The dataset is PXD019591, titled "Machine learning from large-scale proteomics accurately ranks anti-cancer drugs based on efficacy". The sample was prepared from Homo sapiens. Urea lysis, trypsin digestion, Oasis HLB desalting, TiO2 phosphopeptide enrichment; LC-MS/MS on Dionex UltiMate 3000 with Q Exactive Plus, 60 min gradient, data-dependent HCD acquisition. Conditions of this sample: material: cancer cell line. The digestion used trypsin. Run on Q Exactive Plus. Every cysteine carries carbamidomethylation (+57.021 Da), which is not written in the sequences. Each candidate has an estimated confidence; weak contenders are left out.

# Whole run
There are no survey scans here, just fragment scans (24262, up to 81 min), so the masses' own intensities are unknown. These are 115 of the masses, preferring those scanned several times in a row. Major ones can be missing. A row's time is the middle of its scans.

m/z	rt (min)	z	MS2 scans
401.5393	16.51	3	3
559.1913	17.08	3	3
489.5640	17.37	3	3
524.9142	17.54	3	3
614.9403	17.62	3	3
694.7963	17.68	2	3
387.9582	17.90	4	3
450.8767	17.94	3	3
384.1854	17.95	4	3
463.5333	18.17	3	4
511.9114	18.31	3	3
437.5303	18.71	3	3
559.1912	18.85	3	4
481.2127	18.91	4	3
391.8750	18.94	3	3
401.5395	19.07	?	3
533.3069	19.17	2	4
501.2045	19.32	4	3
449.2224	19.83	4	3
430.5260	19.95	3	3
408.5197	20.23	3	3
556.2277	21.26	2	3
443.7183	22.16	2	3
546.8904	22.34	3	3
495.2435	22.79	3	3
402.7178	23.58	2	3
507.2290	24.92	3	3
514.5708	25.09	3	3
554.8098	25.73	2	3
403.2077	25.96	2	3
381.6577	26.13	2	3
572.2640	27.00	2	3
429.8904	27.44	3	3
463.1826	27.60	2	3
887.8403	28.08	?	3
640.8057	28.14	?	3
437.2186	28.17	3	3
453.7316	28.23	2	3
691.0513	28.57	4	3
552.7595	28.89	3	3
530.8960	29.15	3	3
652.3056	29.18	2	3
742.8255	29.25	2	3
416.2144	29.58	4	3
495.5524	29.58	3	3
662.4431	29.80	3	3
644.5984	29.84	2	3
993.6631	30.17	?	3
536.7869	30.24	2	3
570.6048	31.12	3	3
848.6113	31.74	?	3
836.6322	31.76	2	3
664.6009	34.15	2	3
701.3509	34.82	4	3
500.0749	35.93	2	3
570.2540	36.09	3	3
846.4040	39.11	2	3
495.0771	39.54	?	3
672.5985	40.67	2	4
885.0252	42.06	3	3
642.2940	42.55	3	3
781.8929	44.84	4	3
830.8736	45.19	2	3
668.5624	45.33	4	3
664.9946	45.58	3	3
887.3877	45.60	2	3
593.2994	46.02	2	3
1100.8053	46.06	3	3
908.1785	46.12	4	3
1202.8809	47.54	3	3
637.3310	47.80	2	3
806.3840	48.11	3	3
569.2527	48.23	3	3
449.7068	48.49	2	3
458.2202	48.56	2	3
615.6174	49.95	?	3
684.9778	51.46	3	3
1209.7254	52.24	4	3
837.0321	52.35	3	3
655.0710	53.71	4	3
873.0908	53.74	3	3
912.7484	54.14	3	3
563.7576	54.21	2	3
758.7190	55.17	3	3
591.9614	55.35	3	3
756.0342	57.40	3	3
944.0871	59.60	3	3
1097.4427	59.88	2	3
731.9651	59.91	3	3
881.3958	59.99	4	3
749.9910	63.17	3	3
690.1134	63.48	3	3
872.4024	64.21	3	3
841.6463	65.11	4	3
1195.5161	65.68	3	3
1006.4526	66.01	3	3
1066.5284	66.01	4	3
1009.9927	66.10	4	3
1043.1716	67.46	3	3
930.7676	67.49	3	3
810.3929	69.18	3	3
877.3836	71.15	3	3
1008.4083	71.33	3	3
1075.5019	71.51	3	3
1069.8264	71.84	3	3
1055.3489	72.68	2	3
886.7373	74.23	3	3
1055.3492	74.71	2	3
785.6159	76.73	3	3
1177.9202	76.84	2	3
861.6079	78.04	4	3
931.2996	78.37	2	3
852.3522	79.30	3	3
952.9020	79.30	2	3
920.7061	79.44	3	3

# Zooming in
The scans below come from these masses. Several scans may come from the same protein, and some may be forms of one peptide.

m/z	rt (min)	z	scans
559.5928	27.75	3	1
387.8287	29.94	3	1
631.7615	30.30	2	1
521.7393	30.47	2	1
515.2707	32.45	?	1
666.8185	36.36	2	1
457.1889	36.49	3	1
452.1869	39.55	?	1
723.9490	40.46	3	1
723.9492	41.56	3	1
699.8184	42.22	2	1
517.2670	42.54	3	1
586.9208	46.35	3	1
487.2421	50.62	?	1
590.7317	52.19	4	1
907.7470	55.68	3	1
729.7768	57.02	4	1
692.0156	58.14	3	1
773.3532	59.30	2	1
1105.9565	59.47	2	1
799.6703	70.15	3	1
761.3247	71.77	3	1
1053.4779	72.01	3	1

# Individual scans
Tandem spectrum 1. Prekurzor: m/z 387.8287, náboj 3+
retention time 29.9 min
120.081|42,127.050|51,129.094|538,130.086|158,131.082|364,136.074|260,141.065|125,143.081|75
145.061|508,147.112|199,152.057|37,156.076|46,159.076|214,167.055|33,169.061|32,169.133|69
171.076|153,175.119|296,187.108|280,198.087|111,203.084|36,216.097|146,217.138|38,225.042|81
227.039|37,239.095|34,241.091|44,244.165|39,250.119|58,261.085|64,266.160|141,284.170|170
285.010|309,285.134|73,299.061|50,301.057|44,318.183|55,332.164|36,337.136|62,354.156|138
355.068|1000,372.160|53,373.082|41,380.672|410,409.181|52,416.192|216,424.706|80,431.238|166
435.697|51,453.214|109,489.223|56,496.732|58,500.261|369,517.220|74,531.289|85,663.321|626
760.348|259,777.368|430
Assignment: ASGANYS[Phospho]FHK (98%)
Fragment annotation:
120.081|42 (imm. F),127.050|51 (none),129.094|538 (none),130.086|158 (y1-17),131.082|364 (a2),136.074|260 (imm. Y),141.065|125 (b2-18),143.081|75 (none)
145.061|508 (none),147.112|199 (y1),152.057|37 (none),156.076|46 (none),159.076|214 (b2),167.055|33 (none),169.061|32 (none),169.133|69 (none)
171.076|153 (none),175.119|296 (none),187.108|280 (none),198.087|111 (b3-18),203.084|36 (none),216.097|146 (b3),217.138|38 (none),225.042|81 (none)
227.039|37 (none),239.095|34 (none),241.091|44 (none),244.165|39 (none),250.119|58 (none),261.085|64 (none),266.160|141 (y2-18),284.170|170 (y2)
285.010|309 (none),285.134|73 (none),299.061|50 (none),301.057|44 (none),318.183|55 (none),332.164|36 (y5-98^2+),337.136|62 (none),354.156|138 (none)
355.068|1000 (none),372.160|53 (none),373.082|41 (none),380.672|410 (none),409.181|52 (none),416.192|216 (none),424.706|80 (y7-98^2+),431.238|166 (y3)
435.697|51 (none),453.214|109 (y8-98^2+),489.223|56 (none),496.732|58 (y9-98^2+),500.261|369 (y4-98),517.220|74 (none),531.289|85 (none),663.321|626 (y5-98)
760.348|259 (none),777.368|430 (y6-98)

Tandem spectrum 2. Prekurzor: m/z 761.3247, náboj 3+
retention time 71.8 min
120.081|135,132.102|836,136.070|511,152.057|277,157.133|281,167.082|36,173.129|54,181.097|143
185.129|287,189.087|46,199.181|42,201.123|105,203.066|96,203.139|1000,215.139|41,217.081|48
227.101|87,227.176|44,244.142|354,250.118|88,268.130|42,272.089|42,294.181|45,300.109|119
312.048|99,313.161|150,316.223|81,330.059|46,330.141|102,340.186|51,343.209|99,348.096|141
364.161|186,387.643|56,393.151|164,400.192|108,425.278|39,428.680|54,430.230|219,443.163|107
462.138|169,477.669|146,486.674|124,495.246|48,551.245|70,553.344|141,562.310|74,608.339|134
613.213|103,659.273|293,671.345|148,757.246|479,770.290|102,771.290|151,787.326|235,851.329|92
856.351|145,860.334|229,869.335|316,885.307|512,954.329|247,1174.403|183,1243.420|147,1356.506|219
Assignment: RSS[Phospho]SSGDQSSDS[Phospho]LNSPTLLAL (25%) or RSS[Phospho]SSGDQSSDSLNS[Phospho]PTLLAL (10%) or RSSS[Phospho]SGDQSSDS[Phospho]LNSPTLLAL (10%) or RS[Phospho]SSSGDQSSDS[Phospho]LNSPTLLAL (10%) or other (45%)
The site of the modification is ambiguous.
Fragment annotation, taking the likeliest candidate:
120.081|135 (none),132.102|836 (y1),136.070|511 (none),152.057|277 (none),157.133|281 (none),167.082|36 (none),173.129|54 (none),181.097|143 (none)
185.129|287 (y2-18),189.087|46 (none),199.181|42 (int. LL-28),201.123|105 (none),203.066|96 (int. SD),203.139|1000 (y2),215.139|41 (int. TL),217.081|48 (none)
227.101|87 (none),227.176|44 (int. LL),244.142|354 (b2),250.118|88 (none),268.130|42 (none),272.089|42 (none),294.181|45 (none),300.109|119 (none)
312.048|99 (none),313.161|150 (b3-98),316.223|81 (y3),330.059|46 (none),330.141|102 (b7-98^2+),340.186|51 (none),343.209|99 (none),348.096|141 (none)
364.161|186 (none),387.643|56 (none),393.151|164 (none),400.192|108 (b4-98),425.278|39 (int. PTLL),428.680|54 (none),430.230|219 (none),443.163|107 (b8^2+)
462.138|169 (none),477.669|146 (b9-18^2+),486.674|124 (b9^2+),495.246|48 (none),551.245|70 (none),553.344|141 (none),562.310|74 (none),608.339|134 (none)
613.213|103 (none),659.273|293 (b7-98),671.345|148 (none),757.246|479 (b7),770.290|102 (none),771.290|151 (none),787.326|235 (b8-98),851.329|92 (none)
856.351|145 (none),860.334|229 (none),869.335|316 (none),885.307|512 (b8),954.329|247 (b9-18),1174.403|183 (b11),1243.420|147 (b12-98),1356.506|219 (b13-98)

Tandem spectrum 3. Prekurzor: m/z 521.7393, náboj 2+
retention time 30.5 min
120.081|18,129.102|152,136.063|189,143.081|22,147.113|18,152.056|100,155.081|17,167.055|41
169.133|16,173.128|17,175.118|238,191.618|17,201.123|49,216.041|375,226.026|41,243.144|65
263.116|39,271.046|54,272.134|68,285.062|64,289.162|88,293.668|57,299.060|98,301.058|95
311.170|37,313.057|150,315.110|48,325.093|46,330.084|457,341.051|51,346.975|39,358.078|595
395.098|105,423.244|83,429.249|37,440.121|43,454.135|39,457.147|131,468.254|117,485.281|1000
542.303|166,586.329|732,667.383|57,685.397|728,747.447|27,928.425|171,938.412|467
Assignment: NY[Phospho]VTPVNR (99%)
Fragment annotation:
120.081|18 (none),129.102|152 (none),136.063|189 (none),143.081|22 (none),147.113|18 (none),152.056|100 (none),155.081|17 (none),167.055|41 (none)
169.133|16 (none),173.128|17 (int. VT-28),175.118|238 (y1),191.618|17 (none),201.123|49 (int. VT),216.041|375 (imm. Y(ph)),226.026|41 (none),243.144|65 (y4^2+)
263.116|39 (none),271.046|54 (none),272.134|68 (y2-17),285.062|64 (none),289.162|88 (y2),293.668|57 (y5^2+),299.060|98 (none),301.058|95 (none)
311.170|37 (int. PVN),313.057|150 (none),315.110|48 (none),325.093|46 (none),330.084|457 (a2),341.051|51 (b2-17),346.975|39 (none),358.078|595 (b2)
395.098|105 (none),423.244|83 (none),429.249|37 (none),440.121|43 (b3-17),454.135|39 (none),457.147|131 (b3),468.254|117 (y4-17),485.281|1000 (y4)
542.303|166 (none),586.329|732 (y5),667.383|57 (y6-18),685.397|728 (y6),747.447|27 (none),928.425|171 (y7),938.412|467 (none)

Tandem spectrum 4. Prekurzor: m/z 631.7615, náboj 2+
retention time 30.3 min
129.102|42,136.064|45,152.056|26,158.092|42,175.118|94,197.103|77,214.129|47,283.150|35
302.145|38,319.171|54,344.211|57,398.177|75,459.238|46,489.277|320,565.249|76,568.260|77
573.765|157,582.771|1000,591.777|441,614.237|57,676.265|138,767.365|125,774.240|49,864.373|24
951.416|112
Assignment: GRS[Phospho]DYDGIGSR (99%)
Fragment annotation:
129.102|42 (none),136.064|45 (none),152.056|26 (none),158.092|42 (y1-17),175.118|94 (y1),197.103|77 (b2-17),214.129|47 (b2),283.150|35 (b3-98)
302.145|38 (y3-17),319.171|54 (y3),344.211|57 (none),398.177|75 (b4-98),459.238|46 (none),489.277|320 (y5),565.249|76 (none),568.260|77 (none)
573.765|157 (none),582.771|1000 (parent-98^2+),591.777|441 (none),614.237|57 (none),676.265|138 (b6-98),767.365|125 (y7),774.240|49 (b6),864.373|24 (none)
951.416|112 (y9-98)

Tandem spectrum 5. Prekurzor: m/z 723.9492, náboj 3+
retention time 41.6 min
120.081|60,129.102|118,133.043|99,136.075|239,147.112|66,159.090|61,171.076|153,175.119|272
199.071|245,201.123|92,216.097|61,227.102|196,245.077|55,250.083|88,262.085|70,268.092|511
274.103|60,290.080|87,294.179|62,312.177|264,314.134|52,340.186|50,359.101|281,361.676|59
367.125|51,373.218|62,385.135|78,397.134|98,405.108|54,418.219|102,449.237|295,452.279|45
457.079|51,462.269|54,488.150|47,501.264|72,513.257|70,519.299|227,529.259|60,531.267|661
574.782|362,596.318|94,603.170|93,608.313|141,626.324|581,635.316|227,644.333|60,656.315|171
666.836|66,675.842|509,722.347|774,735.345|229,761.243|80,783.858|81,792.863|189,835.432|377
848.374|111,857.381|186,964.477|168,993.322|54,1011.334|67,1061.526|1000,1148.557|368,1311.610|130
Assignment: S[Phospho]ECEDGTYSPEISWHHR (99%)
Fragment annotation:
120.081|60 (none),129.102|118 (none),133.043|99 (imm. C(cam)),136.075|239 (imm. Y),147.112|66 (none),159.090|61 (imm. W),171.076|153 (none),175.119|272 (y1)
199.071|245 (b2-98),201.123|92 (int. IS),216.097|61 (none),227.102|196 (int. PE),245.077|55 (int. ED),250.083|88 (none),262.085|70 (int. EC-28),268.092|511 (none)
274.103|60 (int. DGT),290.080|87 (int. EC),294.179|62 (none),312.177|264 (y2),314.134|52 (int. SPE),340.186|50 (int. PEI),359.101|281 (b3-98),361.676|59 (y5^2+)
367.125|51 (none),373.218|62 (none),385.135|78 (none),397.134|98 (none),405.108|54 (int. CED),418.219|102 (y6^2+),449.237|295 (y3),452.279|45 (none)
457.079|51 (b3),462.269|54 (none),488.150|47 (none),501.264|72 (none),513.257|70 (none),519.299|227 (none),529.259|60 (none),531.267|661 (y8^2+)
574.782|362 (y9^2+),596.318|94 (none),603.170|93 (b5-98),608.313|141 (none),626.324|581 (none),635.316|227 (y4),644.333|60 (none),656.315|171 (y10^2+)
666.836|66 (none),675.842|509 (none),722.347|774 (y5),735.345|229 (y12^2+),761.243|80 (b7-98),783.858|81 (y13-18^2+),792.863|189 (y13^2+),835.432|377 (y6)
848.374|111 (y14-18^2+),857.381|186 (y14^2+),964.477|168 (y7),993.322|54 (none),1011.334|67 (b9-98),1061.526|1000 (y8),1148.557|368 (y9),1311.610|130 (y10)

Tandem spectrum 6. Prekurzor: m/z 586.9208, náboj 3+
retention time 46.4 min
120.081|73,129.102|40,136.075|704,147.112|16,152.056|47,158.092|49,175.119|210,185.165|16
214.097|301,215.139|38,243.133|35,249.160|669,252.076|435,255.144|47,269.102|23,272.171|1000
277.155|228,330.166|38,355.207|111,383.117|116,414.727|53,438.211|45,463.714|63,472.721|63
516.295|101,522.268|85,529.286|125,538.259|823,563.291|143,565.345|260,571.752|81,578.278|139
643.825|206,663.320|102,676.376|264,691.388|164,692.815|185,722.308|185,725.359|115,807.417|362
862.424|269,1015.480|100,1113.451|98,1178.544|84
Assignment: IYLESEHGS[Phospho]PLT[Phospho]PR (85%) or IYLES[Phospho]EHGSPLT[Phospho]PR (15%)
The site of the modification is ambiguous.
Fragment annotation, taking the likeliest candidate:
120.081|73 (none),129.102|40 (none),136.075|704 (imm. Y),147.112|16 (none),152.056|47 (none),158.092|49 (y1-17),175.119|210 (y1),185.165|16 (none)
214.097|301 (none),215.139|38 (int. LE-28),243.133|35 (int. LE),249.160|669 (a2),252.076|435 (none),255.144|47 (y2-17),269.102|23 (none),272.171|1000 (y2)
277.155|228 (b2),330.166|38 (int. LES),355.207|111 (y3-98),383.117|116 (none),414.727|53 (none),438.211|45 (none),463.714|63 (y8-98^2+),472.721|63 (none)
516.295|101 (none),522.268|85 (none),529.286|125 (none),538.259|823 (none),563.291|143 (none),565.345|260 (y5-98),571.752|81 (y10-98^2+),578.278|139 (none)
643.825|206 (none),663.320|102 (y5),676.376|264 (none),691.388|164 (none),692.815|185 (y12-98^2+),722.308|185 (none),725.359|115 (none),807.417|362 (none)
862.424|269 (none),1015.480|100 (none),1113.451|98 (none),1178.544|84 (none)

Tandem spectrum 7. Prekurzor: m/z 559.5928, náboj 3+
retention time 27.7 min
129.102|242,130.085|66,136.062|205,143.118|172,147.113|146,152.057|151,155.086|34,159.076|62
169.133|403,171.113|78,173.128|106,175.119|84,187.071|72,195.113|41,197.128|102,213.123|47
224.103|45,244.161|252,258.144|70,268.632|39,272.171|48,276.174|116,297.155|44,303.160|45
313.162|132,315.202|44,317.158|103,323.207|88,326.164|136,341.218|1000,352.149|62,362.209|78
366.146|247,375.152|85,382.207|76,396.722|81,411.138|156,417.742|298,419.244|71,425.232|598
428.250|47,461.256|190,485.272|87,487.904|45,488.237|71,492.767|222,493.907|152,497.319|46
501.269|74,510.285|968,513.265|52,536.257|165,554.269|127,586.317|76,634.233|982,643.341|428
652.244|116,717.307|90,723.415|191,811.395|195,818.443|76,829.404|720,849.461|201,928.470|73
Assignment: SRS[Phospho]PGSPVGEGTGSPPK (80%) or S[Phospho]RSPGSPVGEGTGSPPK (15%)
The site of the modification is ambiguous.
Fragment annotation, taking the likeliest candidate:
129.102|242 (y1-18),130.085|66 (y1-17),136.062|205 (none),143.118|172 (none),147.113|146 (y1),152.057|151 (none),155.086|34 (none),159.076|62 (int. GT)
169.133|403 (int. PV-28),171.113|78 (y3^2+),173.128|106 (none),175.119|84 (none),187.071|72 (int. GE),195.113|41 (int. PP),197.128|102 (int. PV),213.123|47 (none)
224.103|45 (none),244.161|252 (none),258.144|70 (none),268.632|39 (none),272.171|48 (none),276.174|116 (none),297.155|44 (none),303.160|45 (none)
313.162|132 (b3-98),315.202|44 (none),317.158|103 (none),323.207|88 (y3-18),326.164|136 (b7-98^2+),341.218|1000 (y3),352.149|62 (none),362.209|78 (none)
366.146|247 (b7-18^2+),375.152|85 (b7^2+),382.207|76 (none),396.722|81 (none),411.138|156 (b3),417.742|298 (none),419.244|71 (none),425.232|598 (none)
428.250|47 (y4),461.256|190 (none),485.272|87 (y5),487.904|45 (none),488.237|71 (none),492.767|222 (none),493.907|152 (none),497.319|46 (none)
501.269|74 (none),510.285|968 (none),513.265|52 (y11^2+),536.257|165 (none),554.269|127 (b6-98),586.317|76 (y6),634.233|982 (b6-18),643.341|428 (y7)
652.244|116 (b6),717.307|90 (b15^2+),723.415|191 (none),811.395|195 (y9-18),818.443|76 (none),829.404|720 (y9),849.461|201 (none),928.470|73 (y10)

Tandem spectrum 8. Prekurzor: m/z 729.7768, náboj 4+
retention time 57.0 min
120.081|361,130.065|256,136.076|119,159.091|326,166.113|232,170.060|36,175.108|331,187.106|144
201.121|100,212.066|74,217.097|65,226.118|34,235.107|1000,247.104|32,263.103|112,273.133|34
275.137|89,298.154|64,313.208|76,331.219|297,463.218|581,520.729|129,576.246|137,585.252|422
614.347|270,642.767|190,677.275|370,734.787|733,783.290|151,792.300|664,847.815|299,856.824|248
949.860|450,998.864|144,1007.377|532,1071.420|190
Assignment: no peptide assigned

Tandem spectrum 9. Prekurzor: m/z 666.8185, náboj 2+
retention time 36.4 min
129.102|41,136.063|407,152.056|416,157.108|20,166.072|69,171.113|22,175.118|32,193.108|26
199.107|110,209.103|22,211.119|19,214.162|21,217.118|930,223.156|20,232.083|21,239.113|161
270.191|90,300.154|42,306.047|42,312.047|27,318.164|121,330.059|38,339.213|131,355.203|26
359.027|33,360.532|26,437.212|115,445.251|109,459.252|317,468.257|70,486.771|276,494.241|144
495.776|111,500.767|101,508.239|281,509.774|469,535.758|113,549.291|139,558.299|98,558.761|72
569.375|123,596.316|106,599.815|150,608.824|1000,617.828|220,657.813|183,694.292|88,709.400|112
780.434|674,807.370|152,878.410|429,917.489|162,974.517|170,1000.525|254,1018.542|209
Assignment: RLS[Phospho]EQLAHTPT (99%)
Fragment annotation:
129.102|41 (none),136.063|407 (none),152.056|416 (none),157.108|20 (none),166.072|69 (none),171.113|22 (none),175.118|32 (none),193.108|26 (none)
199.107|110 (y2-18),209.103|22 (int. AH),211.119|19 (int. HT-28),214.162|21 (none),217.118|930 (y2),223.156|20 (none),232.083|21 (none),239.113|161 (int. HT)
270.191|90 (b2),300.154|42 (y3-18),306.047|42 (none),312.047|27 (none),318.164|121 (y3),330.059|38 (none),339.213|131 (b3-98),355.203|26 (b6-98^2+)
359.027|33 (none),360.532|26 (none),437.212|115 (y4-18),445.251|109 (none),459.252|317 (b8-98^2+),468.257|70 (b4-98),486.771|276 (none),494.241|144 (none)
495.776|111 (none),500.767|101 (none),508.239|281 (b8^2+),509.774|469 (b9-98^2+),535.758|113 (none),549.291|139 (none),558.299|98 (b10-98^2+),558.761|72 (b9^2+)
569.375|123 (none),596.316|106 (b5-98),599.815|150 (none),608.824|1000 (none),617.828|220 (parent-98^2+),657.813|183 (parent-18^2+),694.292|88 (b5),709.400|112 (b6-98)
780.434|674 (b7-98),807.370|152 (b6),878.410|429 (b7),917.489|162 (b8-98),974.517|170 (none),1000.525|254 (none),1018.542|209 (b9-98)

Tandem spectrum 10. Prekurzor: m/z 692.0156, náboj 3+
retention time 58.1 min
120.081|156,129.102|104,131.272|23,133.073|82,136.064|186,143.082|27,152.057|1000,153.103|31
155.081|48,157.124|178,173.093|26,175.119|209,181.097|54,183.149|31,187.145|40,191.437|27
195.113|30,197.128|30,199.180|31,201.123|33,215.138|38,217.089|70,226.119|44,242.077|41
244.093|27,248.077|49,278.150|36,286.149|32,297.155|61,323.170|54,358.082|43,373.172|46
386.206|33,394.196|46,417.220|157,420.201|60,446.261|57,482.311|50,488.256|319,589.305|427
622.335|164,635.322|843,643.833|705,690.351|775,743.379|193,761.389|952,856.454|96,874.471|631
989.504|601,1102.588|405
Assignment: VLT[Phospho]PPQAAGDGILATTANQR (90%)
Fragment annotation:
120.081|156 (none),129.102|104 (none),131.272|23 (none),133.073|82 (none),136.064|186 (none),143.082|27 (int. AA),152.057|1000 (none),153.103|31 (none)
155.081|48 (int. AT-18),157.124|178 (none),173.093|26 (int. AT),175.119|209 (y1),181.097|54 (none),183.149|31 (none),187.145|40 (none),191.437|27 (none)
195.113|30 (int. PP),197.128|30 (none),199.180|31 (none),201.123|33 (none),215.138|38 (none),217.089|70 (none),226.119|44 (int. PQ),242.077|41 (none)
244.093|27 (int. AGD),248.077|49 (none),278.150|36 (none),286.149|32 (y2-17),297.155|61 (int. PQA),323.170|54 (int. PPQ),358.082|43 (none),373.172|46 (none)
386.206|33 (none),394.196|46 (none),417.220|157 (y3),420.201|60 (none),446.261|57 (none),482.311|50 (none),488.256|319 (y4),589.305|427 (y5)
622.335|164 (none),635.322|843 (none),643.833|705 (none),690.351|775 (y6),743.379|193 (y7-18),761.389|952 (y7),856.454|96 (y8-18),874.471|631 (y8)
989.504|601 (b11-98),1102.588|405 (b12-98)

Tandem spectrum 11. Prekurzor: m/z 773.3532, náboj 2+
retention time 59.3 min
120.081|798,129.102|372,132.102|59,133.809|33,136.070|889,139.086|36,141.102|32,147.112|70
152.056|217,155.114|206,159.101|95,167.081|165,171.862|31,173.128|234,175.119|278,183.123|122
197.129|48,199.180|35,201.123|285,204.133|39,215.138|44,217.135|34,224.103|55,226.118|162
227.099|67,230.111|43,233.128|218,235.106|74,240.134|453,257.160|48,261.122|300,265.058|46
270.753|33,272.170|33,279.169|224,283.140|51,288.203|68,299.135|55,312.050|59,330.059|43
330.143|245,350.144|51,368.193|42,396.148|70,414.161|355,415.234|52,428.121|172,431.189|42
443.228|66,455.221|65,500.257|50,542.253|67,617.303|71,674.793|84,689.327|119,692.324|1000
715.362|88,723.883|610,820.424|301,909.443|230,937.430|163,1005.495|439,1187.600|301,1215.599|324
Assignment: YPS[Phospho]LGQKPGGSDFL (99%)
Fragment annotation:
120.081|798 (imm. F),129.102|372 (none),132.102|59 (y1),133.809|33 (none),136.070|889 (none),139.086|36 (none),141.102|32 (none),147.112|70 (none)
152.056|217 (none),155.114|206 (none),159.101|95 (none),167.081|165 (none),171.862|31 (none),173.128|234 (none),175.119|278 (none),183.123|122 (none)
197.129|48 (none),199.180|35 (none),201.123|285 (none),204.133|39 (none),215.138|44 (none),217.135|34 (none),224.103|55 (none),226.118|162 (none)
227.099|67 (none),230.111|43 (none),233.128|218 (a2),235.106|74 (none),240.134|453 (none),257.160|48 (none),261.122|300 (b2),265.058|46 (none)
270.753|33 (none),272.170|33 (none),279.169|224 (y2),283.140|51 (none),288.203|68 (none),299.135|55 (int. PGGS),312.050|59 (none),330.059|43 (none)
330.143|245 (b3-98),350.144|51 (none),368.193|42 (none),396.148|70 (none),414.161|355 (int. PGGSD),415.234|52 (none),428.121|172 (b3),431.189|42 (none)
443.228|66 (b4-98),455.221|65 (none),500.257|50 (none),542.253|67 (none),617.303|71 (none),674.793|84 (none),689.327|119 (none),692.324|1000 (y7)
715.362|88 (none),723.883|610 (none),820.424|301 (y8),909.443|230 (none),937.430|163 (none),1005.495|439 (y10),1187.600|301 (y12-98),1215.599|324 (none)

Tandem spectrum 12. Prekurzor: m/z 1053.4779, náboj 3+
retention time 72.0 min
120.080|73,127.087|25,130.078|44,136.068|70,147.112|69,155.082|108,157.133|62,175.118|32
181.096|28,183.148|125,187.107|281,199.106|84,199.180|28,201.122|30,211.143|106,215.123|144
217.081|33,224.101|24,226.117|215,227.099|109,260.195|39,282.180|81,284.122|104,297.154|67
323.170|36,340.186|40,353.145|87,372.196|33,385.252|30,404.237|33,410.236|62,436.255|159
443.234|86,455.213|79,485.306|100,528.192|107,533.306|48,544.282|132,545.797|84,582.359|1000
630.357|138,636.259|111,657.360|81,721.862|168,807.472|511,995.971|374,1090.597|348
Assignment: LSLTS[Phospho]DPEEGDPLALGPES[Phospho]PGEPQPPQLK (55%) or LSLT[Phospho]SDPEEGDPLALGPES[Phospho]PGEPQPPQLK (25%) or LS[Phospho]LTSDPEEGDPLALGPES[Phospho]PGEPQPPQLK (5%)
The site of the modification is ambiguous.
Fragment annotation, taking the likeliest candidate:
120.080|73 (none),127.087|25 (int. GP-28),130.078|44 (none),136.068|70 (none),147.112|69 (y1),155.082|108 (int. GP),157.133|62 (none),175.118|32 (none)
181.096|28 (none),183.148|125 (int. PL-28),187.107|281 (none),199.106|84 (none),199.180|28 (none),201.122|30 (b2),211.143|106 (int. PL),215.123|144 (none)
217.081|33 (none),224.101|24 (none),226.117|215 (int. PQ),227.099|109 (none),260.195|39 (y2),282.180|81 (int. PLA),284.122|104 (int. GPE),297.154|67 (none)
323.170|36 (int. PQP),340.186|40 (none),353.145|87 (none),372.196|33 (none),385.252|30 (none),404.237|33 (y7^2+),410.236|62 (none),436.255|159 (int. PPQL)
443.234|86 (none),455.213|79 (none),485.306|100 (y4),528.192|107 (int. PEEGD),533.306|48 (none),544.282|132 (none),545.797|84 (y10^2+),582.359|1000 (y5)
630.357|138 (none),636.259|111 (none),657.360|81 (none),721.862|168 (y14-98^2+),807.472|511 (y7),995.971|374 (none),1090.597|348 (y10)

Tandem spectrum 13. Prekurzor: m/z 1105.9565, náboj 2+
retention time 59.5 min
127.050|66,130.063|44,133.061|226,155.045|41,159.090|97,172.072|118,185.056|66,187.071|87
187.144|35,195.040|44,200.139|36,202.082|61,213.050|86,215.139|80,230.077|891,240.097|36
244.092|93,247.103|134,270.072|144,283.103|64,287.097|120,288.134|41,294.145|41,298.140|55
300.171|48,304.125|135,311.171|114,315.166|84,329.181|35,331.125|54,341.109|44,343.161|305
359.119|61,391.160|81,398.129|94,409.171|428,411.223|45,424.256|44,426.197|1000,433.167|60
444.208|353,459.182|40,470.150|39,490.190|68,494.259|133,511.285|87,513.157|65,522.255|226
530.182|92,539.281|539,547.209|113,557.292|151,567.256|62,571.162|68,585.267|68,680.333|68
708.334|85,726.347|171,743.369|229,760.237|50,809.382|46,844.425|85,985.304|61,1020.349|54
Assignment: unknown

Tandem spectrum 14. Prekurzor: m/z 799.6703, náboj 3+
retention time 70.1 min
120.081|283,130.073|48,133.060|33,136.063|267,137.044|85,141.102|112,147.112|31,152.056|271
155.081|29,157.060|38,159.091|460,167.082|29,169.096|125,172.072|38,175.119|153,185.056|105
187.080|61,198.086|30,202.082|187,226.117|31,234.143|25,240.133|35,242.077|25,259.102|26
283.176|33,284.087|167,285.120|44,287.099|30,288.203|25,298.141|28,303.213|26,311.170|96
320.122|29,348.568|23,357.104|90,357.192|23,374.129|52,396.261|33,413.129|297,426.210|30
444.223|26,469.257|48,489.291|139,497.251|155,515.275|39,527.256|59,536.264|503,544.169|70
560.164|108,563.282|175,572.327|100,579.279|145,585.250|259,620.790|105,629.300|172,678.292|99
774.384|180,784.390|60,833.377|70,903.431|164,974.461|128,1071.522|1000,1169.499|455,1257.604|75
Assignment: SNGDFLAS[Phospho]GLWPAESDT[Phospho]WKR (85%) or SNGDFLAS[Phospho]GLWPAES[Phospho]DTWKR (15%)
The site of the modification is ambiguous.
Fragment annotation, taking the likeliest candidate:
120.081|283 (imm. F),130.073|48 (none),133.060|33 (none),136.063|267 (none),137.044|85 (none),141.102|112 (int. PA-28),147.112|31 (none),152.056|271 (none)
155.081|29 (none),157.060|38 (none),159.091|460 (imm. W),167.082|29 (none),169.096|125 (int. PA),172.072|38 (int. NG),175.119|153 (y1),185.056|105 (b2-17)
187.080|61 (none),198.086|30 (none),202.082|187 (b2),226.117|31 (none),234.143|25 (none),240.133|35 (none),242.077|25 (b3-17),259.102|26 (b3)
283.176|33 (none),284.087|167 (none),285.120|44 (none),287.099|30 (int. NGD),288.203|25 (none),298.141|28 (int. PAE),303.213|26 (y2),311.170|96 (none)
320.122|29 (int. GDF),348.568|23 (none),357.104|90 (b4-17),357.192|23 (int. GLW),374.129|52 (b4),396.261|33 (none),413.129|297 (none),426.210|30 (none)
444.223|26 (none),469.257|48 (none),489.291|139 (y3),497.251|155 (none),515.275|39 (none),527.256|59 (none),536.264|503 (y9-98^2+),544.169|70 (none)
560.164|108 (none),563.282|175 (none),572.327|100 (y4-98),579.279|145 (none),585.250|259 (y9^2+),620.790|105 (none),629.300|172 (y10-98^2+),678.292|99 (y10^2+)
774.384|180 (y6-98),784.390|60 (none),833.377|70 (y14-98^2+),903.431|164 (y7-98),974.461|128 (y8-98),1071.522|1000 (y9-98),1169.499|455 (y9),1257.604|75 (y10-98)

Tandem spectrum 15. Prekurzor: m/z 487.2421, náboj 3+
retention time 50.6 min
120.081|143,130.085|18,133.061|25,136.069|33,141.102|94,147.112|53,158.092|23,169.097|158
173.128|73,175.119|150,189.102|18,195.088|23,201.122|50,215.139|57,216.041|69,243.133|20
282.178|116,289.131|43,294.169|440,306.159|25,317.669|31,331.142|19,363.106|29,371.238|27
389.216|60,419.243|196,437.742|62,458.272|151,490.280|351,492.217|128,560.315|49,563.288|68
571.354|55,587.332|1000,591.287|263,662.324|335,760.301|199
Assignment: VEHGS[Phospho]VALPAIMR (99%)
Fragment annotation:
120.081|143 (none),130.085|18 (none),133.061|25 (none),136.069|33 (none),141.102|94 (int. PA-28),147.112|53 (none),158.092|23 (y1-17),169.097|158 (int. PA)
173.128|73 (none),175.119|150 (y1),189.102|18 (none),195.088|23 (int. HG),201.122|50 (a2),215.139|57 (none),216.041|69 (none),243.133|20 (none)
282.178|116 (int. ALP),289.131|43 (y2-17),294.169|440 (y5^2+),306.159|25 (y2),317.669|31 (none),331.142|19 (none),363.106|29 (none),371.238|27 (none)
389.216|60 (none),419.243|196 (y3),437.742|62 (none),458.272|151 (none),490.280|351 (y4),492.217|128 (b5-98),560.315|49 (none),563.288|68 (none)
571.354|55 (none),587.332|1000 (y5),591.287|263 (b6-98),662.324|335 (b7-98),760.301|199 (b7)

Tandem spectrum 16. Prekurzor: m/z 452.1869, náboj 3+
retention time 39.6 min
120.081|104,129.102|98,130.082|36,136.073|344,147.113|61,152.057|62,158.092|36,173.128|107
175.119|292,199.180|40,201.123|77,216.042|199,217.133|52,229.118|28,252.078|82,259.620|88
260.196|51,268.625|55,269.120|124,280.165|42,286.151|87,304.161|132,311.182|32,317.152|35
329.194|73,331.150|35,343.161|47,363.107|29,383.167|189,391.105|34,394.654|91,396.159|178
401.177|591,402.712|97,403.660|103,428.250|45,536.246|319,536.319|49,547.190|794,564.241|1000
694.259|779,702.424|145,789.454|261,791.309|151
Assignment: ERDYPFY[Phospho]ER (99%)
Fragment annotation:
120.081|104 (imm. F),129.102|98 (none),130.082|36 (none),136.073|344 (imm. Y),147.113|61 (none),152.057|62 (none),158.092|36 (y1-17),173.128|107 (none)
175.119|292 (y1),199.180|40 (none),201.123|77 (none),216.042|199 (imm. Y(ph)),217.133|52 (none),229.118|28 (none),252.078|82 (none),259.620|88 (none)
260.196|51 (none),268.625|55 (none),269.120|124 (none),280.165|42 (none),286.151|87 (b2),304.161|132 (y2),311.182|32 (none),317.152|35 (none)
329.194|73 (none),331.150|35 (b5^2+),343.161|47 (none),363.107|29 (int. FY[Phospho]-28),383.167|189 (b3-18),391.105|34 (int. FY[Phospho]),394.654|91 (none),396.159|178 (y5^2+)
401.177|591 (b3),402.712|97 (none),403.660|103 (none),428.250|45 (none),536.246|319 (a4),536.319|49 (none),547.190|794 (y3),564.241|1000 (b4)
694.259|779 (y4),702.424|145 (none),789.454|261 (none),791.309|151 (y5)

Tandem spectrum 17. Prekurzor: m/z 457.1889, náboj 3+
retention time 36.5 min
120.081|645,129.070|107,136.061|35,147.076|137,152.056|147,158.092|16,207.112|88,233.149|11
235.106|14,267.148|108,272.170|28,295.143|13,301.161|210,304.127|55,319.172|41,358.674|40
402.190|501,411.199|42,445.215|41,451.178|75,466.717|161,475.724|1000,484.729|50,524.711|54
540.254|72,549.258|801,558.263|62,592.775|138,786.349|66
Assignment: SSFFSDRGS[Phospho]GSR (90%) or SSFFSDRGSGS[Phospho]R (10%)
The site of the modification is ambiguous.
Fragment annotation, taking the likeliest candidate:
120.081|645 (imm. F),129.070|107 (none),136.061|35 (none),147.076|137 (a2),152.056|147 (none),158.092|16 (y1-17),207.112|88 (int. SF-28),233.149|11 (none)
235.106|14 (int. SF),267.148|108 (int. FF-28),272.170|28 (none),295.143|13 (int. FF),301.161|210 (y3-18),304.127|55 (b3-18),319.172|41 (y3),358.674|40 (y7-98^2+)
402.190|501 (y8-98^2+),411.199|42 (none),445.215|41 (y5-98),451.178|75 (y8^2+),466.717|161 (none),475.724|1000 (y9-98^2+),484.729|50 (none),524.711|54 (y9^2+)
540.254|72 (none),549.258|801 (y10-98^2+),558.263|62 (none),592.775|138 (y11-98^2+),786.349|66 (none)

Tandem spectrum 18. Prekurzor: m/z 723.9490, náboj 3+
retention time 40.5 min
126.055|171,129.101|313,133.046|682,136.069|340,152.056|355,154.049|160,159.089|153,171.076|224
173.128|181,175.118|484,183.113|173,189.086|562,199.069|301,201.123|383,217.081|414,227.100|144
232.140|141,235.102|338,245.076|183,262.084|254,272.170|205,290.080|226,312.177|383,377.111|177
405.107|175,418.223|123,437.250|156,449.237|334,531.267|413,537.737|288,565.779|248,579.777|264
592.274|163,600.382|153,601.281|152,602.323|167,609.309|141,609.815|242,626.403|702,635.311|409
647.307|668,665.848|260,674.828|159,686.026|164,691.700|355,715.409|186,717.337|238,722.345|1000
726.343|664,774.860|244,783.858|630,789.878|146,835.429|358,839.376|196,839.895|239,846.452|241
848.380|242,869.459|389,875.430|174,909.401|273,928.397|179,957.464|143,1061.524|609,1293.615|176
Same precursor as scan 5. A modification may sit on another residue here, which would move the fragments between the two sites. Recurring here: that scan's y2, y3, y4, y5, y6, y6^2+, y8 and y8^2+.
Assignment: SECEDGTYS[Phospho]PEISWHHR (99%)
Fragment annotation:
126.055|171 (none),129.101|313 (none),133.046|682 (none),136.069|340 (none),152.056|355 (none),154.049|160 (none),159.089|153 (imm. W),171.076|224 (none)
173.128|181 (int. IS-28),175.118|484 (y1),183.113|173 (int. IS-18),189.086|562 (a2),199.069|301 (b2-18),201.123|383 (int. IS),217.081|414 (b2),227.100|144 (int. PE)
232.140|141 (none),235.102|338 (none),245.076|183 (int. ED),262.084|254 (int. EC-28),272.170|205 (none),290.080|226 (int. EC),312.177|383 (y2),377.111|177 (b3)
405.107|175 (int. CED),418.223|123 (y6^2+),437.250|156 (none),449.237|334 (y3),531.267|413 (y8^2+),537.737|288 (none),565.779|248 (y9-98^2+),579.777|264 (none)
592.274|163 (none),600.382|153 (none),601.281|152 (none),602.323|167 (none),609.309|141 (none),609.815|242 (none),626.403|702 (none),635.311|409 (y4)
647.307|668 (y10-98^2+),665.848|260 (none),674.828|159 (none),686.026|164 (none),691.700|355 (none),715.409|186 (none),717.337|238 (none),722.345|1000 (y5)
726.343|664 (y12-98^2+),774.860|244 (none),783.858|630 (y13-98^2+),789.878|146 (none),835.429|358 (y6),839.376|196 (none),839.895|239 (none),846.452|241 (none)
848.380|242 (y14-98^2+),869.459|389 (none),875.430|174 (none),909.401|273 (none),928.397|179 (y15-98^2+),957.464|143 (none),1061.524|609 (y8),1293.615|176 (y10-98)

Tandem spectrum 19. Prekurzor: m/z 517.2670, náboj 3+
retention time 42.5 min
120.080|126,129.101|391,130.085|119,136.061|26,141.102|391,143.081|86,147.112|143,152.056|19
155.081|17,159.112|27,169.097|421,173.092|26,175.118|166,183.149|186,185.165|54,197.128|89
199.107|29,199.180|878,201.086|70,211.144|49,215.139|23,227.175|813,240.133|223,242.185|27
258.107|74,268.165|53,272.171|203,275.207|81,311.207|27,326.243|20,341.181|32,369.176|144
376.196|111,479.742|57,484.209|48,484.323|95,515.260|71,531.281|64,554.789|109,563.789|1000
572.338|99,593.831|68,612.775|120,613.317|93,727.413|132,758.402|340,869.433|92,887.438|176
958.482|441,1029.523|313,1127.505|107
Assignment: LLVPAAEGEDS[Phospho]LKK (99%)
Fragment annotation:
120.080|126 (none),129.101|391 (y1-18),130.085|119 (y1-17),136.061|26 (none),141.102|391 (int. PA-28),143.081|86 (int. AA),147.112|143 (y1),152.056|19 (none)
155.081|17 (none),159.112|27 (none),169.097|421 (int. PA),173.092|26 (int. AE-28),175.118|166 (none),183.149|186 (none),185.165|54 (none),197.128|89 (int. VP)
199.107|29 (none),199.180|878 (a2),201.086|70 (int. AE),211.144|49 (none),215.139|23 (none),227.175|813 (b2),240.133|223 (int. PAA),242.185|27 (int. LK)
258.107|74 (int. AEG),268.165|53 (int. VPA),272.171|203 (none),275.207|81 (y2),311.207|27 (none),326.243|20 (b3),341.181|32 (none),369.176|144 (int. PAAE)
376.196|111 (none),479.742|57 (y9-98^2+),484.209|48 (y8-18^2+),484.323|95 (none),515.260|71 (y10-98^2+),531.281|64 (none),554.789|109 (none),563.789|1000 (y11-98^2+)
572.338|99 (y5-98),593.831|68 (none),612.775|120 (y11^2+),613.317|93 (y12-98^2+),727.413|132 (none),758.402|340 (y7-98),869.433|92 (none),887.438|176 (y8-98)
958.482|441 (y9-98),1029.523|313 (y10-98),1127.505|107 (y10)

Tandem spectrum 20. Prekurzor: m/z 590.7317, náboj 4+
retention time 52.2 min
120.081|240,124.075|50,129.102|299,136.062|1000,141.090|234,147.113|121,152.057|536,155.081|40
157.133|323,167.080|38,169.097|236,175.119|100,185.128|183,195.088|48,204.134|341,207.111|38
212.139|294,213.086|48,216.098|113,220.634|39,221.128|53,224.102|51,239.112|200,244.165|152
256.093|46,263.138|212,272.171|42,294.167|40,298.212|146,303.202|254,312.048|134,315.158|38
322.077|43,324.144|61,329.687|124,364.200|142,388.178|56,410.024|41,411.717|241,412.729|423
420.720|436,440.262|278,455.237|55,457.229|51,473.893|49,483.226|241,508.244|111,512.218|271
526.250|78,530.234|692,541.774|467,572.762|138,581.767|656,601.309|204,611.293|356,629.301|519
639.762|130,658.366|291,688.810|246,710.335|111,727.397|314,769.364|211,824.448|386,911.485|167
Assignment: HTFSGVAS[Phospho]VES[Phospho]SS[Phospho]GEAFHVGK (50%) or HTFSGVAS[Phospho]VESS[Phospho]S[Phospho]GEAFHVGK (25%) or HTFSGVASVES[Phospho]S[Phospho]S[Phospho]GEAFHVGK (15%)
The site of the modification is ambiguous.
Fragment annotation, taking the likeliest candidate:
120.081|240 (imm. F),124.075|50 (none),129.102|299 (y1-18),136.062|1000 (none),141.090|234 (none),147.113|121 (y1),152.057|536 (none),155.081|40 (none)
157.133|323 (none),167.080|38 (none),169.097|236 (none),175.119|100 (none),185.128|183 (none),195.088|48 (none),204.134|341 (y2),207.111|38 (none)
212.139|294 (none),213.086|48 (none),216.098|113 (none),220.634|39 (y4^2+),221.128|53 (none),224.102|51 (none),239.112|200 (b2),244.165|152 (none)
256.093|46 (none),263.138|212 (y7^3+),272.171|42 (none),294.167|40 (y5^2+),298.212|146 (none),303.202|254 (y3),312.048|134 (none),315.158|38 (b6^2+)
322.077|43 (none),324.144|61 (none),329.687|124 (y6^2+),364.200|142 (none),388.178|56 (none),410.024|41 (none),411.717|241 (none),412.729|423 (none)
420.720|436 (none),440.262|278 (y4),455.237|55 (int. AFHV),457.229|51 (y9-98^2+),473.893|49 (none),483.226|241 (none),508.244|111 (none),512.218|271 (b5-18)
526.250|78 (none),530.234|692 (b5),541.774|467 (none),572.762|138 (none),581.767|656 (none),601.309|204 (a6),611.293|356 (b6-18),629.301|519 (b6)
639.762|130 (none),658.366|291 (y6),688.810|246 (none),710.335|111 (none),727.397|314 (none),769.364|211 (b8-98),824.448|386 (none),911.485|167 (none)

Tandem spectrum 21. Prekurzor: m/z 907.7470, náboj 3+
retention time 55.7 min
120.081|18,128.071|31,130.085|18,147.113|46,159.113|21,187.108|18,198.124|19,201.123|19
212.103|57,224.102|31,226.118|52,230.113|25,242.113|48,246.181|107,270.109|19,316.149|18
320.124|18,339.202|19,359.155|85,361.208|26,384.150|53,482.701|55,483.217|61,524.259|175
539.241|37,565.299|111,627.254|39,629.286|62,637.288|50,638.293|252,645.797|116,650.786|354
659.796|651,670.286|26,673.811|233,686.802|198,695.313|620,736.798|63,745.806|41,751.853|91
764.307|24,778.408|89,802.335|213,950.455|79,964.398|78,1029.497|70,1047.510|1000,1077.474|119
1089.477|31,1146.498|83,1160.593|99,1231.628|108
Assignment: SDLSSFDMLRYVETLLT[Phospho]HM[Oxidation]GVNP (75%) or other (25%)
Fragment annotation:
120.081|18 (imm. F),128.071|31 (none),130.085|18 (none),147.113|46 (none),159.113|21 (none),187.108|18 (none),198.124|19 (none),201.123|19 (none)
212.103|57 (y2-18),224.102|31 (none),226.118|52 (none),230.113|25 (y2),242.113|48 (none),246.181|107 (none),270.109|19 (none),316.149|18 (b3)
320.124|18 (none),339.202|19 (none),359.155|85 (none),361.208|26 (none),384.150|53 (none),482.701|55 (y8^2+),483.217|61 (none),524.259|175 (none)
539.241|37 (y9^2+),565.299|111 (none),627.254|39 (none),629.286|62 (none),637.288|50 (none),638.293|252 (none),645.797|116 (none),650.786|354 (none)
659.796|651 (none),670.286|26 (none),673.811|233 (none),686.802|198 (none),695.313|620 (y12-17^2+),736.798|63 (none),745.806|41 (none),751.853|91 (none)
764.307|24 (none),778.408|89 (none),802.335|213 (none),950.455|79 (none),964.398|78 (y8),1029.497|70 (none),1047.510|1000 (none),1077.474|119 (y9)
1089.477|31 (none),1146.498|83 (none),1160.593|99 (none),1231.628|108 (none)

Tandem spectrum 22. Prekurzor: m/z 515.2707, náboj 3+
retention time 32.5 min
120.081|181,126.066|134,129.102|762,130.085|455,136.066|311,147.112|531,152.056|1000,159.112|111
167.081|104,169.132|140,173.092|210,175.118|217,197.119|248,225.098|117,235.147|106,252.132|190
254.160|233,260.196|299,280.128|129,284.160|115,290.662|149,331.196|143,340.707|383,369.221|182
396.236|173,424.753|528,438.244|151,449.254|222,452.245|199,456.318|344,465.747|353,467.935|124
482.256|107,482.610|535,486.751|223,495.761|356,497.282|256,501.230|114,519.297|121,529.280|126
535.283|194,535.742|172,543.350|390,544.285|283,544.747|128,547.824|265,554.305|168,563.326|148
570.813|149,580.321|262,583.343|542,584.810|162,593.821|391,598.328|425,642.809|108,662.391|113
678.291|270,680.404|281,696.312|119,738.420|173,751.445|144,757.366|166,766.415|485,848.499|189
Assignment: GRLS[Phospho]TTPAHSPVLK (80%) or GRLST[Phospho]TPAHSPVLK (10%) or GRLSTT[Phospho]PAHSPVLK (5%)
The site of the modification is ambiguous.
Fragment annotation, taking the likeliest candidate:
120.081|181 (none),126.066|134 (none),129.102|762 (y1-18),130.085|455 (y1-17),136.066|311 (none),147.112|531 (y1),152.056|1000 (none),159.112|111 (none)
167.081|104 (none),169.132|140 (none),173.092|210 (none),175.118|217 (none),197.119|248 (none),225.098|117 (int. HS),235.147|106 (none),252.132|190 (none)
254.160|233 (none),260.196|299 (y2),280.128|129 (none),284.160|115 (int. SPV),290.662|149 (none),331.196|143 (none),340.707|383 (y6^2+),369.221|182 (none)
396.236|173 (b4-98),424.753|528 (y8^2+),438.244|151 (none),449.254|222 (none),452.245|199 (b9-98^2+),456.318|344 (y4),465.747|353 (none),467.935|124 (none)
482.256|107 (none),482.610|535 (parent-98^3+),486.751|223 (none),495.761|356 (b10-98^2+),497.282|256 (b5-98),501.230|114 (b9^2+),519.297|121 (none),529.280|126 (none)
535.283|194 (none),535.742|172 (b10-18^2+),543.350|390 (y5),544.285|283 (b11-98^2+),544.747|128 (b10^2+),547.824|265 (none),554.305|168 (none),563.326|148 (none)
570.813|149 (none),580.321|262 (none),583.343|542 (none),584.810|162 (none),593.821|391 (b12-98^2+),598.328|425 (b6-98),642.809|108 (b12^2+),662.391|113 (y6-18)
678.291|270 (b6-18),680.404|281 (y6),696.312|119 (b6),738.420|173 (none),751.445|144 (y7),757.366|166 (none),766.415|485 (b8-98),848.499|189 (y8)

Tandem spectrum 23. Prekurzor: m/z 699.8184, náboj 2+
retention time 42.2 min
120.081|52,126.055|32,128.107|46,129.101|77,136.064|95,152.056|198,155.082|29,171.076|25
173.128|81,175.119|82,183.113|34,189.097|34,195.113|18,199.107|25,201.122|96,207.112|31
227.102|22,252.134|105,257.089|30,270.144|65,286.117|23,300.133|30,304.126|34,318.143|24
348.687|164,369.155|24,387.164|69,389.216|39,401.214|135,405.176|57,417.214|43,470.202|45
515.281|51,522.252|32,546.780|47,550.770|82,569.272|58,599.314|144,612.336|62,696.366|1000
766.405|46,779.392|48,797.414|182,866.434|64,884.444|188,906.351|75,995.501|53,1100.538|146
Assignment: VTS[Phospho]FSTPPTPER (98%)
Fragment annotation:
120.081|52 (imm. F),126.055|32 (none),128.107|46 (none),129.101|77 (none),136.064|95 (none),152.056|198 (none),155.082|29 (none),171.076|25 (none)
173.128|81 (a2),175.119|82 (y1),183.113|34 (b2-18),189.097|34 (none),195.113|18 (int. PP),199.107|25 (int. TP),201.122|96 (b2),207.112|31 (none)
227.102|22 (int. PE),252.134|105 (none),257.089|30 (none),270.144|65 (b3-98),286.117|23 (none),300.133|30 (none),304.126|34 (none),318.143|24 (none)
348.687|164 (y6^2+),369.155|24 (none),387.164|69 (none),389.216|39 (none),401.214|135 (y3),405.176|57 (none),417.214|43 (b4-98),470.202|45 (none)
515.281|51 (none),522.252|32 (int. PPTPE),546.780|47 (none),550.770|82 (y10-98^2+),569.272|58 (none),599.314|144 (y5),612.336|62 (none),696.366|1000 (y6)
766.405|46 (none),779.392|48 (none),797.414|182 (y7),866.434|64 (y8-18),884.444|188 (y8),906.351|75 (none),995.501|53 (none),1100.538|146 (y10-98)

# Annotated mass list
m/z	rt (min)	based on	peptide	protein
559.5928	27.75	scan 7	SRS[Phospho]PGSPVGEGTGSPPK (site uncertain)	ADD1
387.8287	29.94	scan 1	ASGANYS[Phospho]FHK	DBNL
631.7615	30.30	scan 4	GRS[Phospho]DYDGIGSR	DDX3X
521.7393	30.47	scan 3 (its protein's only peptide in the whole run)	NY[Phospho]VTPVNR	GRB2 (rests on one peptide)
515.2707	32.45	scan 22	GRLS[Phospho]TTPAHSPVLK (site uncertain)	AMOTL1
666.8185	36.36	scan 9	RLS[Phospho]EQLAHTPT	PI4KB
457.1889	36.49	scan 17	SSFFSDRGS[Phospho]GSR (site uncertain)	DDX3X
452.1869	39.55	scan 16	ERDYPFY[Phospho]ER	RBM15
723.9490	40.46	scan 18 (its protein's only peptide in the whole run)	SECEDGTYS[Phospho]PEISWHHR	PTDSS1 (rests on one peptide)
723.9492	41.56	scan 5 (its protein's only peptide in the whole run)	S[Phospho]ECEDGTYSPEISWHHR	PTDSS1 (rests on one peptide)
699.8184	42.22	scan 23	VTS[Phospho]FSTPPTPER	KIAA0930
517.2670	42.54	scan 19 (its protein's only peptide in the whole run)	LLVPAAEGEDS[Phospho]LKK	QKI (rests on one peptide)
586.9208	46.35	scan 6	IYLESEHGS[Phospho]PLT[Phospho]PR (site uncertain)	BCL11A
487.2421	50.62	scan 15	VEHGS[Phospho]VALPAIMR	TLN1
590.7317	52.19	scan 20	HTFSGVAS[Phospho]VES[Phospho]SS[Phospho]GEAFHVGK (site uncertain)	AHSG of Bos taurus, a contaminant
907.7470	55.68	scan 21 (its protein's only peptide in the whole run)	SDLSSFDMLRYVETLLT[Phospho]HM[Oxidation]GVNP (uncertain)	NSMCE4A, if the peptide is right (rests on one peptide)
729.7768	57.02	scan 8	unknown	-
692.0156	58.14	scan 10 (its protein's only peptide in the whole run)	VLT[Phospho]PPQAAGDGILATTANQR	PHF12 (rests on one peptide)
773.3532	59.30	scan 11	YPS[Phospho]LGQKPGGSDFL	ENSA
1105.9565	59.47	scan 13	unknown	-
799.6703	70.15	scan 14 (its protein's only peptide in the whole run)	SNGDFLAS[Phospho]GLWPAESDT[Phospho]WKR (site uncertain)	EVI2A (rests on one peptide)
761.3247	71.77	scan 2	RSS[Phospho]SSGDQSSDS[Phospho]LNSPTLLAL (only a guess)	FOSL2, if the peptide is right
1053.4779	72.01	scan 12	LSLTS[Phospho]DPEEGDPLALGPES[Phospho]PGEPQPPQLK (site uncertain)	FKBP15

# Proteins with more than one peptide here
- Scans 4 and 17: 2 peptides of ATP-dependent RNA helicase DDX3X (DDX3X, O00571). These scans cover residues 82-93 and 100-110 of its 662 residues.